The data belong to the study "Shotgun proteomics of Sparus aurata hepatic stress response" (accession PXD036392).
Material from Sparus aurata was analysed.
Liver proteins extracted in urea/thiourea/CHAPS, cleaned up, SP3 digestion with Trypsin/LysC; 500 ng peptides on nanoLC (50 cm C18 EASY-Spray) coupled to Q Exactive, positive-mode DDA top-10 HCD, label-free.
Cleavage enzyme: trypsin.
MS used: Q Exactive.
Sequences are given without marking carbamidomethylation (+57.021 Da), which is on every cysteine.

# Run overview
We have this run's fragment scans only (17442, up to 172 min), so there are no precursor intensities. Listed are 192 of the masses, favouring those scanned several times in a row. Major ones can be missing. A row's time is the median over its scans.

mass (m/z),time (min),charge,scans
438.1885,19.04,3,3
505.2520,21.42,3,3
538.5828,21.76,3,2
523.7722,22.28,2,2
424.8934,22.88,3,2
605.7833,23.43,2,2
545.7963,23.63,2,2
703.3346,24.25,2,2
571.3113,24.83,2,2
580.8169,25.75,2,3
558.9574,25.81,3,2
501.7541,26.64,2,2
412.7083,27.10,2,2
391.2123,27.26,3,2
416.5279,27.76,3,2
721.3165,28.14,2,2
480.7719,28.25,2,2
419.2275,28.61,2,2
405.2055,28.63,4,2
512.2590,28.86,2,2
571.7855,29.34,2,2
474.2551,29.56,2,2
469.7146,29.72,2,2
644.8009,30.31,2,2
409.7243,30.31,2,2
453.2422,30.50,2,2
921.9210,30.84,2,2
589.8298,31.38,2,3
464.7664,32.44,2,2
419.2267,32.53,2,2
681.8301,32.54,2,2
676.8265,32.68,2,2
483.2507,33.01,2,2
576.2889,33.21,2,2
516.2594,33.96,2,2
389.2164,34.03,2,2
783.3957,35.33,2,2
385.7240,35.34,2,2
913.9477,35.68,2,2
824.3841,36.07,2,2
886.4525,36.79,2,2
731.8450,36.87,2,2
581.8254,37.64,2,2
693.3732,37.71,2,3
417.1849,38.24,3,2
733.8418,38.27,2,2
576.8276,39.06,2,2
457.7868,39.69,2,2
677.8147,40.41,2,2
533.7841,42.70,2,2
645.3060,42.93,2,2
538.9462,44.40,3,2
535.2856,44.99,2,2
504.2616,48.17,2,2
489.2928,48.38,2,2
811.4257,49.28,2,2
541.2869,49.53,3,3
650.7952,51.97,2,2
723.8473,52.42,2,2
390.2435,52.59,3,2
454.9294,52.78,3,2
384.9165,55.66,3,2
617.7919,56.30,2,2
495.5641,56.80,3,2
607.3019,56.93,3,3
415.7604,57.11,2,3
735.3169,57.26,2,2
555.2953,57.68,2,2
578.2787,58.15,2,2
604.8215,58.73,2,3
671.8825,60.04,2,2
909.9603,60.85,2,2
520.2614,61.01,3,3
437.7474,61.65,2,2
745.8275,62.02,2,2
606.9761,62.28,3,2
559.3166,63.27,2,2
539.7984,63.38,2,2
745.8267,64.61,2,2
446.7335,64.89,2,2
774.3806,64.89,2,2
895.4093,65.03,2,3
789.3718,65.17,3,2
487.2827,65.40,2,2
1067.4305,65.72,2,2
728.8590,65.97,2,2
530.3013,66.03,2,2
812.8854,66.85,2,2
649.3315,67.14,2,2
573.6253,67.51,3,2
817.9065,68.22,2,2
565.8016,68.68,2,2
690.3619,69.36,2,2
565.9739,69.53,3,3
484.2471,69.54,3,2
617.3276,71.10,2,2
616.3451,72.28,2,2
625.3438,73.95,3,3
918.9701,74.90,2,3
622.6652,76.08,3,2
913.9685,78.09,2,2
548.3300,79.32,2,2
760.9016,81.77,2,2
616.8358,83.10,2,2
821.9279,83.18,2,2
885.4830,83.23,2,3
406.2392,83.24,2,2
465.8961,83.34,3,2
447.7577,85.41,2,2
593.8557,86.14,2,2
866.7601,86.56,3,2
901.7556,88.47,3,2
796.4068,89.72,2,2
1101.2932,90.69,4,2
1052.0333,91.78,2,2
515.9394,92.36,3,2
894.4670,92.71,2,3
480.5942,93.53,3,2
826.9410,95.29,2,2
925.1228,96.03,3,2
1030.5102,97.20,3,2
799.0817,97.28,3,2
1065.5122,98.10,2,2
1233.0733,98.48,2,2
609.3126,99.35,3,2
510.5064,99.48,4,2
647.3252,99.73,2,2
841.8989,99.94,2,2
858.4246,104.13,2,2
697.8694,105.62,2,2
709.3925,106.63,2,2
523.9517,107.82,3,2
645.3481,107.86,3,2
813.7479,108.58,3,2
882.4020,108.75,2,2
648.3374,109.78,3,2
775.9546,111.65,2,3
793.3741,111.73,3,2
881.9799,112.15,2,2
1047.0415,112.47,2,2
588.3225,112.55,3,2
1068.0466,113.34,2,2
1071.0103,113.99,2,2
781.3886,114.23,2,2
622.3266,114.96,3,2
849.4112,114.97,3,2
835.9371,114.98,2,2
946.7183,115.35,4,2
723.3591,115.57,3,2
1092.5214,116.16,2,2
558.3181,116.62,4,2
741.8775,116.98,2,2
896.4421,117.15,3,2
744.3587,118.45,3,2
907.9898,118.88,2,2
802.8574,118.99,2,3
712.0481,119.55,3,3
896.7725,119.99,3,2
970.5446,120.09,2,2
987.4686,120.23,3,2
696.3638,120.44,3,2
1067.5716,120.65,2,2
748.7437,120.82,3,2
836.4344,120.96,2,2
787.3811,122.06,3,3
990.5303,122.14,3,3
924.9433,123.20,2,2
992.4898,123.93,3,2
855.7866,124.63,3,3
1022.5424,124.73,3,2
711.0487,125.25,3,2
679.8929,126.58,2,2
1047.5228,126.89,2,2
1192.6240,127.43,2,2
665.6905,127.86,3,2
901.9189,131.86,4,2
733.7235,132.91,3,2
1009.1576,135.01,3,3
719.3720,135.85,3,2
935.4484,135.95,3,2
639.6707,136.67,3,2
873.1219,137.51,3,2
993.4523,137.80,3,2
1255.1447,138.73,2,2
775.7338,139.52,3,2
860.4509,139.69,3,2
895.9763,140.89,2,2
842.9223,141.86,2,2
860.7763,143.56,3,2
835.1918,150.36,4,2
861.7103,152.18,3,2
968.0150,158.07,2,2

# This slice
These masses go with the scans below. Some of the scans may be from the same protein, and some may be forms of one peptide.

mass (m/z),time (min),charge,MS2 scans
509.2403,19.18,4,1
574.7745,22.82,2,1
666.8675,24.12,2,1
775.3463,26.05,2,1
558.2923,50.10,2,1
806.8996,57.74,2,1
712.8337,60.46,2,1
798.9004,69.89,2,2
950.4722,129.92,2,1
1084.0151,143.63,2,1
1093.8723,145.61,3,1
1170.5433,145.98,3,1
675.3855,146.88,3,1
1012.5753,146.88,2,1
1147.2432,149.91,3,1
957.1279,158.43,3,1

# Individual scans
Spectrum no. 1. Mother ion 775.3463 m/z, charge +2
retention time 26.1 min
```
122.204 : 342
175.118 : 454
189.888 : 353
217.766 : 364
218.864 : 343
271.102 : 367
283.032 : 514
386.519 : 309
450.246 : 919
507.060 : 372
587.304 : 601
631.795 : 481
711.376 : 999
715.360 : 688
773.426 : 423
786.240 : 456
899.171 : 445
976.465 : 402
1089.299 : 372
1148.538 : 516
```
Best match: GGSSGGGGGGGFQHFQR
Conf.: high
Runners-up: none
Peak labels: 175.118 y_1; 450.246 y_3; 587.304 y_4; 715.360 y_5; 976.465 y_8; 271.102 b_4-H2O

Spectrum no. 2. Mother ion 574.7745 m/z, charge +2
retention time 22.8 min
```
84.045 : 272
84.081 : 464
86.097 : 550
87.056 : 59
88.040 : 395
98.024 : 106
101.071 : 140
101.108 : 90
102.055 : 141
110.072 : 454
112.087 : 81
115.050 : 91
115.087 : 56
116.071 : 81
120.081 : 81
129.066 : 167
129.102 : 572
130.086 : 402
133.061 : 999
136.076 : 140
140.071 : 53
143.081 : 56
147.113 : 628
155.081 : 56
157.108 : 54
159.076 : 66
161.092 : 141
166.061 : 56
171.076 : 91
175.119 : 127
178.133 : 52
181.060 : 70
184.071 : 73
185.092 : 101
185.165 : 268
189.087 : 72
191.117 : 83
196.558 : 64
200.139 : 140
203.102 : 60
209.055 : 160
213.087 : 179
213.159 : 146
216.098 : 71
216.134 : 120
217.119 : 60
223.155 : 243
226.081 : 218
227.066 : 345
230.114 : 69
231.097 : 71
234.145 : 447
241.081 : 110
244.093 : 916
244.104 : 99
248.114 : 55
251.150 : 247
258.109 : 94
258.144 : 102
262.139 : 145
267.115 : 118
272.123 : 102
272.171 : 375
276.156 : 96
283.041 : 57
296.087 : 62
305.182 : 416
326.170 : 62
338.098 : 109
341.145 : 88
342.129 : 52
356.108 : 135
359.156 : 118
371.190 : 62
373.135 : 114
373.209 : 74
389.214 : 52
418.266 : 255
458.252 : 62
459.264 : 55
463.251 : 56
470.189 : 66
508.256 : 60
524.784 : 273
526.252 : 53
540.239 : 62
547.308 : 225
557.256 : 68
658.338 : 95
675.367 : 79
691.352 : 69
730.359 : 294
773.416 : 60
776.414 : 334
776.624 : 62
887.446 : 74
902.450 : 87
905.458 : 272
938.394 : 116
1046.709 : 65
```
Best match: DQETQELASK
Conf.: very high
Runners-up: none
Peak labels: 147.113 y_1; 234.145 y_2; 305.182 y_3; 418.266 y_4; 547.308 y_5; 675.367 y_6; 776.414 y_7; 905.458 y_8; 244.093 b_2; 373.135 b_3; 129.102 y_1-H2O; 130.086 y_1-NH3; 216.134 y_2-H2O; 217.119 y_2-NH3; 658.338 y_6-NH3; 887.446 y_8-H2O; 508.256 y_9-H2O^2+; 226.081 b_2-H2O; 227.066 b_2-NH3; 356.108 b_3-NH3; 88.040 a_1; 216.098 a_2; 341.145 int QET-H2O; 359.156 int QET; 371.190 int QEL; 84.045 imm. E-H2O; 84.081 imm. K-NH3; 86.097 imm. L/I; 101.071 imm. Q; 101.108 imm. K; 102.055 imm. E

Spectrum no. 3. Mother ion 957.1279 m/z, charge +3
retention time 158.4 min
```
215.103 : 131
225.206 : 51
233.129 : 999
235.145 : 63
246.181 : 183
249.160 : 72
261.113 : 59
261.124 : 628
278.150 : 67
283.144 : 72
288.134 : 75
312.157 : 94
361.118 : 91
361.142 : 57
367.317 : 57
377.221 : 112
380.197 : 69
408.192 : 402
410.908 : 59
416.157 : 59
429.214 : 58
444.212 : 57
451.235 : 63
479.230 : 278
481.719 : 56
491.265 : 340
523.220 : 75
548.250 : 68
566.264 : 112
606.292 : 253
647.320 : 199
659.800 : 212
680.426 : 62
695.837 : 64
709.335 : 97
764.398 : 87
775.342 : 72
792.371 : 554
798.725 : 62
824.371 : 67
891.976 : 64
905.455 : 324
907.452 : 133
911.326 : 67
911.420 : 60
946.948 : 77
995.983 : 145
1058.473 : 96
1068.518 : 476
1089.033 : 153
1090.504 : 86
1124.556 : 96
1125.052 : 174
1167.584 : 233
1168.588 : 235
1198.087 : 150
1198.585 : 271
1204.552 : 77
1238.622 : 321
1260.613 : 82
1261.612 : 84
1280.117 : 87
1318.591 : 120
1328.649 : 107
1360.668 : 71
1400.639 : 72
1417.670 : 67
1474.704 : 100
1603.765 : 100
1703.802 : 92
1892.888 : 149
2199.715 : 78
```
Best match: DVPYFASVVSTTENVAVYIWDNMVK with a sodium ion in place of a proton (+21.982 Da) (unlocalised)
Conf.: high
Runners-up: none
Peak labels: 246.181 y_2; 377.221 y_3; 491.265 y_4; 606.292 y_5; 792.371 y_6; 905.455 y_7; 1068.518 y_8; 1167.584 y_9; 1238.622 y_10; 1703.802 y_14; 995.983 y_17^2+; 1089.033 y_19^2+; 1124.556 y_20^2+; 1198.087 y_21^2+; 215.103 b_2; 312.157 b_3; 775.342 y_6-NH3; 1400.639 b_13-H2O; 361.118 int DNM; 408.192 int PYF; 416.157 int WDN; 479.230 int PYFA; 566.264 int PYFAS; 1125.052 y_20^2+ isotope; 1168.588 y_9 isotope; 1198.585 y_21^2+ isotope

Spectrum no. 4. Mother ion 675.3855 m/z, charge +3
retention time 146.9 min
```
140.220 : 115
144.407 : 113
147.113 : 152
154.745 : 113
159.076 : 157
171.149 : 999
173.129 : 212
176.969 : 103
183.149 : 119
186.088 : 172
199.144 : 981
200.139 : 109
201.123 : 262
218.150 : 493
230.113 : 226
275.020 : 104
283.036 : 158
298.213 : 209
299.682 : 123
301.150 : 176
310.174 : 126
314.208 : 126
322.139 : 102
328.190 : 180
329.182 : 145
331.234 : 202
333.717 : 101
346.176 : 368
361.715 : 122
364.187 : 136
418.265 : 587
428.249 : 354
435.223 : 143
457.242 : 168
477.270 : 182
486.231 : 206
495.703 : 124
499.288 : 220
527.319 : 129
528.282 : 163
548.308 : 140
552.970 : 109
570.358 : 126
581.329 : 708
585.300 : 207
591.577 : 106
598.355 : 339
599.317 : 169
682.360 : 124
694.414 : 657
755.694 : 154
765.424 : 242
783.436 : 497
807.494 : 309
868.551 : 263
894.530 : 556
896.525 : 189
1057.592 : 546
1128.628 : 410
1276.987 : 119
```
Best match: VVVTGAAGQIAYSLLYSIAK
Conf.: very high
Runners-up: none
Peak labels: 147.113 y_1; 218.150 y_2; 331.234 y_3; 418.265 y_4; 581.329 y_5; 694.414 y_6; 807.494 y_7; 894.530 y_8; 1057.592 y_9; 1128.628 y_10; 199.144 b_2; 298.213 b_3; 527.319 b_6; 598.355 b_7; 783.436 b_9; 896.525 b_10; 200.139 y_2-H2O; 201.123 y_2-NH3; 314.208 y_3-NH3; 765.424 b_9-H2O; 171.149 a_2; 570.358 a_7; 159.076 int TG; 186.088 int GQ; 230.113 int TGA; 301.150 int TGAA; 322.139 int AYS; 329.182 int VTGA; 346.176 int YSL-H2O; 364.187 int YSL; 435.223 int IAYS; 477.270 int YSLL

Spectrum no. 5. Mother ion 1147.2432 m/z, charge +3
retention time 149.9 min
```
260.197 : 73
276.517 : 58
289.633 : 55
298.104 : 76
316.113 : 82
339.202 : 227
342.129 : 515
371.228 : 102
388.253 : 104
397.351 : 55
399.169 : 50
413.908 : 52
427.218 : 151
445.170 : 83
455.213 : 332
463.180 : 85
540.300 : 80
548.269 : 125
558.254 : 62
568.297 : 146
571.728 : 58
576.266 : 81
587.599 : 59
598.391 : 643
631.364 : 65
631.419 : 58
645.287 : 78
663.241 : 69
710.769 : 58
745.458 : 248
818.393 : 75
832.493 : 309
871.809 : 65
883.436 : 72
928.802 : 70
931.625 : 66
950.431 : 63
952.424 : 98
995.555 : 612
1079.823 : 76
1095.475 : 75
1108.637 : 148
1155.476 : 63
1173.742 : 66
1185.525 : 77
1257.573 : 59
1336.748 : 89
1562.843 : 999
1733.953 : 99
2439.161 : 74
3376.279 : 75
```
Best match: EGEFISM[Oxidation]GVYAAGNTYGIPEDLIYSFPIQIK picked at isotope +1
Conf.: moderate
Runners-up: EGEFISMGVYAAGNTYGIP[Oxidation]EDLIYSFPIQIK picked at isotope +1 [very low]
Peak labels (best match): 260.197 y_2; 388.253 y_3; 598.391 y_5; 745.458 y_6; 832.493 y_7; 995.555 y_8; 1108.637 y_9; 1336.748 y_11; 1562.843 y_13; 316.113 b_3; 463.180 b_4; 576.266 b_5; 371.228 y_3-NH3; 298.104 b_3-H2O; 445.170 b_4-H2O; 558.254 b_5-H2O; 645.287 b_6-H2O; 548.269 a_5; 339.202 int PIQ; 342.129 int PED; 455.213 int IPED; 568.297 int PEDLI

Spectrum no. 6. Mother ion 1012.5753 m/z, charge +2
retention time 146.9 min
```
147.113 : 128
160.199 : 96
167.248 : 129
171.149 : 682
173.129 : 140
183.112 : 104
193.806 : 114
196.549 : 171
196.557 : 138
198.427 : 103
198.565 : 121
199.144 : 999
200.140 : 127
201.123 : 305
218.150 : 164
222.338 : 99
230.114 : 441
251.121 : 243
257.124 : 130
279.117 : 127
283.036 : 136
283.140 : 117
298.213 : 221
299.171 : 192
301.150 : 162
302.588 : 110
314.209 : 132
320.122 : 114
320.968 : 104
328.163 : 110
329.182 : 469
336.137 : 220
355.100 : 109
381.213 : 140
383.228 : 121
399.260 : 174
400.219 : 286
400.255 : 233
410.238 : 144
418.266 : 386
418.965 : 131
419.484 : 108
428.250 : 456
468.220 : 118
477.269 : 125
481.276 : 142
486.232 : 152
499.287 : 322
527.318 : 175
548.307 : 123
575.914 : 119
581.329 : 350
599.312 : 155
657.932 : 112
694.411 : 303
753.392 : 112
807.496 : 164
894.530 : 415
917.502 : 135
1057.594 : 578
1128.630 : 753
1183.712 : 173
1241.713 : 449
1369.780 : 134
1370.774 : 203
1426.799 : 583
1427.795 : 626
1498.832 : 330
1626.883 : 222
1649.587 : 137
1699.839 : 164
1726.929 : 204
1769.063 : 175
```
Same neutral mass as scan 4, in a different charge state and at about the same time. Recurring here: that scan's y_2, y_4, y_5, y_6, y_7, y_8, y_9 and y_10.
Best match: VVVTGAAGQIAYSLLYSIAK
Conf.: very high
Runners-up: none
Peak labels: 147.113 y_1; 218.150 y_2; 418.266 y_4; 581.329 y_5; 694.411 y_6; 807.496 y_7; 894.530 y_8; 1057.594 y_9; 1128.630 y_10; 1241.713 y_11; 1369.780 y_12; 1426.799 y_13; 1726.929 y_17; 199.144 b_2; 298.213 b_3; 399.260 b_4; 527.318 b_6; 200.140 y_2-H2O; 201.123 y_2-NH3; 314.209 y_3-NH3; 400.255 y_4-H2O; 171.149 a_2; 230.114 int TGA; 257.124 int AGQ; 299.171 int GQI; 301.150 int TGAA; 328.163 int AAGQ; 329.182 int VTGA; 477.269 int YSLL; 1370.774 y_12 isotope; 1427.795 y_13 isotope

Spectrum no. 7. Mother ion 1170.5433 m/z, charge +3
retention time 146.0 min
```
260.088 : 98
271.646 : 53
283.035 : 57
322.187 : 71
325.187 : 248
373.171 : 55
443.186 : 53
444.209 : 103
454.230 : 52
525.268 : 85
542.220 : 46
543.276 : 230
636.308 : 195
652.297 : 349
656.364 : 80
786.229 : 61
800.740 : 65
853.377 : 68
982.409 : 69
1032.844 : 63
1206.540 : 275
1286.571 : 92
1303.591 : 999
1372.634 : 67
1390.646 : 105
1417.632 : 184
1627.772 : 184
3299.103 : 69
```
Best match: SGDLAVIQQGEEYVMDFPLNPPTEQDANEFR
Conf.: high
Runners-up: none
Peak labels: 322.187 y_2; 636.308 y_5; 1206.540 y_10; 1303.591 y_11; 652.297 y_11^2+; 1417.632 y_12; 1627.772 y_14; 260.088 b_3; 373.171 b_4; 444.209 b_5; 543.276 b_6; 656.364 b_7; 1390.646 b_13; 1286.571 y_11-NH3; 525.268 b_6-H2O; 1372.634 b_13-H2O; 325.187 int PLN; 443.186 int QQGE

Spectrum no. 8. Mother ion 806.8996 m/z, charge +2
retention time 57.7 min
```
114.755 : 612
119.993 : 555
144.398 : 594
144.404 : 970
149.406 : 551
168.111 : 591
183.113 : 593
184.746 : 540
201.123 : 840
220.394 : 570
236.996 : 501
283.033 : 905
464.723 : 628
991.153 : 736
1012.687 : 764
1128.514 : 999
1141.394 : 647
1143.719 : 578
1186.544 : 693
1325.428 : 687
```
Best match: VTVQGSEM[Oxidation]GAYEVVK
Conf.: low
Runners-up: none
Peak labels: 1128.514 y_10; 201.123 b_2; 183.113 b_2-H2O

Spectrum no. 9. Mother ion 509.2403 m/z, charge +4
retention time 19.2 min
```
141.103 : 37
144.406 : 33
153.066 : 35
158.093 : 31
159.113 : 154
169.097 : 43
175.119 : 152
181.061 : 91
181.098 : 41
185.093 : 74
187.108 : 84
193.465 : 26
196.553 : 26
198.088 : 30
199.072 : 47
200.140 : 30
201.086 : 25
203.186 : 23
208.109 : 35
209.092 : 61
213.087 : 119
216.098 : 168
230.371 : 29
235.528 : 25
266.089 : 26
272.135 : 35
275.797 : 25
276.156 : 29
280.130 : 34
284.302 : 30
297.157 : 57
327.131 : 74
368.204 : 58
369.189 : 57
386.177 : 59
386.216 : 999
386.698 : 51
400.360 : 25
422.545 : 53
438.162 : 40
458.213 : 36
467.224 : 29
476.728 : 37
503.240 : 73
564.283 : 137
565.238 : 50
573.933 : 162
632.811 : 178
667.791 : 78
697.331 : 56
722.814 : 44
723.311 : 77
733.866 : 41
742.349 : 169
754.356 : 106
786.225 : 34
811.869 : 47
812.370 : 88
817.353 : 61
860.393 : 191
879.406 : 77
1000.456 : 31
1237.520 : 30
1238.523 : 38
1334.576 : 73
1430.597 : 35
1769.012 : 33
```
Best match: VSQPDNEHGAVENRDPNR
Conf.: very high
Runners-up: none
Peak labels: 175.119 y_1; 386.216 y_3; 564.283 y_10^2+; 632.811 y_11^2+; 697.331 y_12^2+; 754.356 y_13^2+; 503.240 y_13^3+; 811.869 y_14^2+; 860.393 y_15^2+; 573.933 y_15^3+; 187.108 b_2; 158.093 y_1-NH3; 272.135 y_2-NH3; 368.204 y_3-H2O; 369.189 y_3-NH3; 169.097 b_2-H2O; 297.157 b_3-H2O; 159.113 a_2; 185.093 int PD-CO; 198.088 int SQ-H2O; 213.087 int PD; 216.098 int SQ; 327.131 int PDN; 386.177 int NRD; 812.370 y_14^2+ isotope

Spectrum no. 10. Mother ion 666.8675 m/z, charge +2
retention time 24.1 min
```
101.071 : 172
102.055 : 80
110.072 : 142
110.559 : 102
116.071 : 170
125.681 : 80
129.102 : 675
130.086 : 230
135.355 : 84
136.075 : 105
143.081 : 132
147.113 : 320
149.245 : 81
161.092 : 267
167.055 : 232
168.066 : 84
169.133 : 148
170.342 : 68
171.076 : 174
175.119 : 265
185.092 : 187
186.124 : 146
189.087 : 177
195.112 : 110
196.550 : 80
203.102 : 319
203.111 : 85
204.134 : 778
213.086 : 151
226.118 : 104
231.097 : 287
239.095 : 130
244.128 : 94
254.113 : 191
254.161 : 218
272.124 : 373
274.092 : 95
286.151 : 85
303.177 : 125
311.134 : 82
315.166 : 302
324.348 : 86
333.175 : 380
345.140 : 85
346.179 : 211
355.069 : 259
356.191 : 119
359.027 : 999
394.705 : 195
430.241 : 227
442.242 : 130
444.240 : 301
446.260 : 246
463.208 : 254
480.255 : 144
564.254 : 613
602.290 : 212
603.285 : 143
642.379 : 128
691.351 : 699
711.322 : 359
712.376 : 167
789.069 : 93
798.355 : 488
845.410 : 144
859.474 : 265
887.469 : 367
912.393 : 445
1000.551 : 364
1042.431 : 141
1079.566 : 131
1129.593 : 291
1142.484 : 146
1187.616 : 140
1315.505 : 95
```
Best match: PRPEPNPVIEGK
Conf.: very high
Runners-up: none
Peak labels: 147.113 y_1; 204.134 y_2; 333.175 y_3; 446.260 y_4; 642.379 y_6; 1079.566 y_10; 254.161 b_2; 480.255 b_4; 691.351 b_6; 346.179 b_6^2+; 394.705 b_7^2+; 887.469 b_8; 444.240 b_8^2+; 1000.551 b_9; 1129.593 b_10; 129.102 y_1-H2O; 130.086 y_1-NH3; 186.124 y_2-H2O; 315.166 y_3-H2O; 859.474 a_8; 102.055 imm. E

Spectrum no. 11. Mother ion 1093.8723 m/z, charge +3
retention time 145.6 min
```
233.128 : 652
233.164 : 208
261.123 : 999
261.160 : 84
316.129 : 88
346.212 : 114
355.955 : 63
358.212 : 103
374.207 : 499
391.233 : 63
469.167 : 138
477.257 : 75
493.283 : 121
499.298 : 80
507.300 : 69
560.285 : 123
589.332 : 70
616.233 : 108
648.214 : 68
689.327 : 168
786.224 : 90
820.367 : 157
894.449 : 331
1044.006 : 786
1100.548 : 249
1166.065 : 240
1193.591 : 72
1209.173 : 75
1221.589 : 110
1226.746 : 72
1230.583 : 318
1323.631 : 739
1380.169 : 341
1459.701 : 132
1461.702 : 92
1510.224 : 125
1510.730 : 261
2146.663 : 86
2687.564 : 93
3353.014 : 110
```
Best match: LFPYIWEMLPSDATRPLEEEEFSPQVR
Conf.: high
Runners-up: none
Peak labels: 499.298 y_4; 1459.701 y_12; 894.449 y_15^2+; 1044.006 y_18^2+; 1100.548 y_19^2+; 1166.065 y_20^2+; 1230.583 y_21^2+; 1323.631 y_22^2+; 1380.169 y_23^2+; 1461.702 y_24^2+; 1510.224 y_25^2+; 261.160 b_2; 358.212 b_3; 1193.591 b_9; 1221.589 y_21-H2O^2+; 233.164 a_2; 233.128 int PY-CO; 261.123 int PY; 316.129 int WE; 374.207 int PYI; 560.285 int PYIW; 689.327 int PYIWE; 820.367 int PYIWEM; 1510.730 y_25^2+ isotope

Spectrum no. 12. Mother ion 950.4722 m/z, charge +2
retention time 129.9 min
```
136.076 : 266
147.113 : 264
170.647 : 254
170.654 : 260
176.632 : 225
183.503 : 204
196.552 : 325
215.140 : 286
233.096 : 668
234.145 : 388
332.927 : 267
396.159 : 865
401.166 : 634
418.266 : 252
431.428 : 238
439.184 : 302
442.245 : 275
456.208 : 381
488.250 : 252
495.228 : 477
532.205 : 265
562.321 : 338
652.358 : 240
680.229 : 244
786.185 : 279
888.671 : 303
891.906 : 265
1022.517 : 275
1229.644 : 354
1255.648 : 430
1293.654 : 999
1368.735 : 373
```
Best match: DDLGMITSSQSLAYAISK
Conf.: high
Runners-up: none
Peak labels: 147.113 y_1; 234.145 y_2; 418.266 y_4; 1255.648 y_12; 1368.735 y_13; 401.166 b_4; 532.205 b_5; 136.076 imm. Y

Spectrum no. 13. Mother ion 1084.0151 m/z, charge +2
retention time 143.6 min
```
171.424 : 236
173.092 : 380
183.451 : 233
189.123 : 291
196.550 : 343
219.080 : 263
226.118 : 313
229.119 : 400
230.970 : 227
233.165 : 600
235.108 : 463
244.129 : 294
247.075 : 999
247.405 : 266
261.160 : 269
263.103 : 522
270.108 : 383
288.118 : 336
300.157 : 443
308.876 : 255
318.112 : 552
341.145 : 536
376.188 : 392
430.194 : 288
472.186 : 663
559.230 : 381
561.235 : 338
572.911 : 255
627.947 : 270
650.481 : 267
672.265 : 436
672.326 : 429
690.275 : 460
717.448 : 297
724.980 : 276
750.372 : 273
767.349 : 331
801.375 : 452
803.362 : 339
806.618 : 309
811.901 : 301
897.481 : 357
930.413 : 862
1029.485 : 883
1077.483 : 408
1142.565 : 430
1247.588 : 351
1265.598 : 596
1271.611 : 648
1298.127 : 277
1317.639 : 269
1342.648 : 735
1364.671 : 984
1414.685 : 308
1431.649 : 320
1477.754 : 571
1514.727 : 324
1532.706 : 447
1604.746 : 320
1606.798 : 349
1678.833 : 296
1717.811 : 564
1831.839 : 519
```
Best match: MDATAAELVEERDTALDFLG
Conf.: very high
Runners-up: none
Peak labels: 189.123 y_2; 1265.598 y_11; 1364.671 y_12; 1477.754 y_13; 1606.798 y_14; 247.075 b_2; 318.112 b_3; 561.235 b_6; 690.275 b_7; 803.362 b_8; 1431.649 b_13; 1532.706 b_14; 1831.839 b_17; 1247.588 y_11-H2O; 472.186 b_5-H2O; 672.265 b_7-H2O; 219.080 a_2; 226.118 int ATA-H2O; 244.129 int ATA; 270.108 int DAT-H2O; 288.118 int DAT; 300.157 int ALD; 376.188 int LDF

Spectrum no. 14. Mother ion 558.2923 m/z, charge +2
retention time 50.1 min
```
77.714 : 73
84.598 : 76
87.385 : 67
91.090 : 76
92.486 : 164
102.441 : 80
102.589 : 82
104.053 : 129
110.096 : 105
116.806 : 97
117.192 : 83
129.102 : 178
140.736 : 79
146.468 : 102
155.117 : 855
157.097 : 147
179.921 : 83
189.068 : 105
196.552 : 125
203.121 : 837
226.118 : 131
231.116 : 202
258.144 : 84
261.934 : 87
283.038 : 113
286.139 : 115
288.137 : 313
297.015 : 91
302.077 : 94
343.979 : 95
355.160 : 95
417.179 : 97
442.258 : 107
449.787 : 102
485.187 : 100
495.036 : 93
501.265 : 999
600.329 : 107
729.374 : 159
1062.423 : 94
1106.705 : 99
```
Best match: VMGVEVPQEK
Conf.: very high
Runners-up: none
Peak labels: 501.265 y_4; 600.329 y_5; 729.374 y_6; 231.116 b_2; 288.137 b_3; 129.102 y_1-H2O; 258.144 y_2-H2O; 203.121 a_2; 157.097 int GV; 189.068 int MG; 226.118 int PQ; 286.139 int GVE; 355.160 int PQE; 417.179 int MGVE; 104.053 imm. M

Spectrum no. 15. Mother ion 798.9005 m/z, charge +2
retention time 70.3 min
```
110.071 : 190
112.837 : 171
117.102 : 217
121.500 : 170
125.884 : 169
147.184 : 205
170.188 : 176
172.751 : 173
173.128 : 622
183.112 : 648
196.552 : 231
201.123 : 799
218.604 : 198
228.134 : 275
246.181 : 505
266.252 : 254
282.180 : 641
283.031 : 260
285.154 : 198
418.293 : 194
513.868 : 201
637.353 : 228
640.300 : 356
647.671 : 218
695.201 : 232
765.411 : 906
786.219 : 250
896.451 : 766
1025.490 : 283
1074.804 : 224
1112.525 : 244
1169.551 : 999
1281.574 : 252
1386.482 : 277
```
Best match: VTVQGSEMGAYEVVK
Conf.: very high
Runners-up: none
Peak labels: 246.181 y_2; 637.353 y_5; 765.411 y_7; 896.451 y_8; 1025.490 y_9; 1112.525 y_10; 1169.551 y_11; 201.123 b_2; 640.300 y_12-H2O^2+; 183.112 b_2-H2O; 282.180 b_3-H2O; 173.128 a_2; 228.134 int VQ; 285.154 int VQG

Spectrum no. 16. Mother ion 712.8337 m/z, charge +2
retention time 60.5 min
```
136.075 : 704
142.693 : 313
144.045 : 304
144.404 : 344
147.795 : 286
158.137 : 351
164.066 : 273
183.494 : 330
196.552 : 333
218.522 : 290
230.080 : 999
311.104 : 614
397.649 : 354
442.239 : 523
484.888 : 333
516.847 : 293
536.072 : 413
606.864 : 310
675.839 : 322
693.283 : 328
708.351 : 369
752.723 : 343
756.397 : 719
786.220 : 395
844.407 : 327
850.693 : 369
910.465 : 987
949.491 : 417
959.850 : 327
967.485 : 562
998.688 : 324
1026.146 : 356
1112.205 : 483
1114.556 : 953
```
Best match: YM[Oxidation]FGPGPSNVPSR
Conf.: high
Runners-up: none
Peak labels: 756.397 y_7; 910.465 y_9; 967.485 y_10; 1114.556 y_11; 311.104 b_2; 949.491 y_10-H2O; 136.075 imm. Y

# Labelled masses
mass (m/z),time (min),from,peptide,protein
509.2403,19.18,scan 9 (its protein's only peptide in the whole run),VSQPDNEHGAVENRDPNR,LSM14A (rests on one peptide)
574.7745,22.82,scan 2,DQETQELASK,PURB
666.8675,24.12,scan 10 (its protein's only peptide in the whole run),PRPEPNPVIEGK,NDUFA8 (rests on one peptide)
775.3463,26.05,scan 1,GGSSGGGGGGGFQHFQR,PURB
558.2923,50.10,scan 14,VMGVEVPQEK,gstt1b
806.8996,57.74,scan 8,VTVQGSEM[Oxidation]GAYEVVK (uncertain),"MDH1, if the peptide is right"
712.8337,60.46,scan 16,YM[Oxidation]FGPGPSNVPSR,AGXT
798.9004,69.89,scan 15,VTVQGSEMGAYEVVK,MDH1
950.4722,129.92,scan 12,DDLGMITSSQSLAYAISK,SLC37A4
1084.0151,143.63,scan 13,MDATAAELVEERDTALDFLG,MDH1
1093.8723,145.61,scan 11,LFPYIWEMLPSDATRPLEEEEFSPQVR,AASS
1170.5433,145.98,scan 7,SGDLAVIQQGEEYVMDFPLNPPTEQDANEFR,PBLD
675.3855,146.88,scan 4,VVVTGAAGQIAYSLLYSIAK,MDH1
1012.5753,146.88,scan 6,VVVTGAAGQIAYSLLYSIAK,MDH1
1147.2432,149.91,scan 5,EGEFISM[Oxidation]GVYAAGNTYGIPEDLIYSFPIQIK picked at isotope +1 (site uncertain),MDH1
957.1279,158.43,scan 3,"DVPYFASVVSTTENVAVYIWDNMVK, carrying a sodium ion in place of a proton (+21.982 Da) at an undetermined site",PTS

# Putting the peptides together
- Scans 1 and 2: 2 peptides of Purine rich element binding protein B (PURB, A0A671TQU0). These scans cover residues 16-42 of its 303 residues.
- Scans 4, 5, 6, 13 and 15: 4 peptides of Malate dehydrogenase (MDH1, A0A671TE49). These scans cover residues 25-44, 218-232, 281-311 and 331-350 of its 351 residues. Scan 8 may belong here too.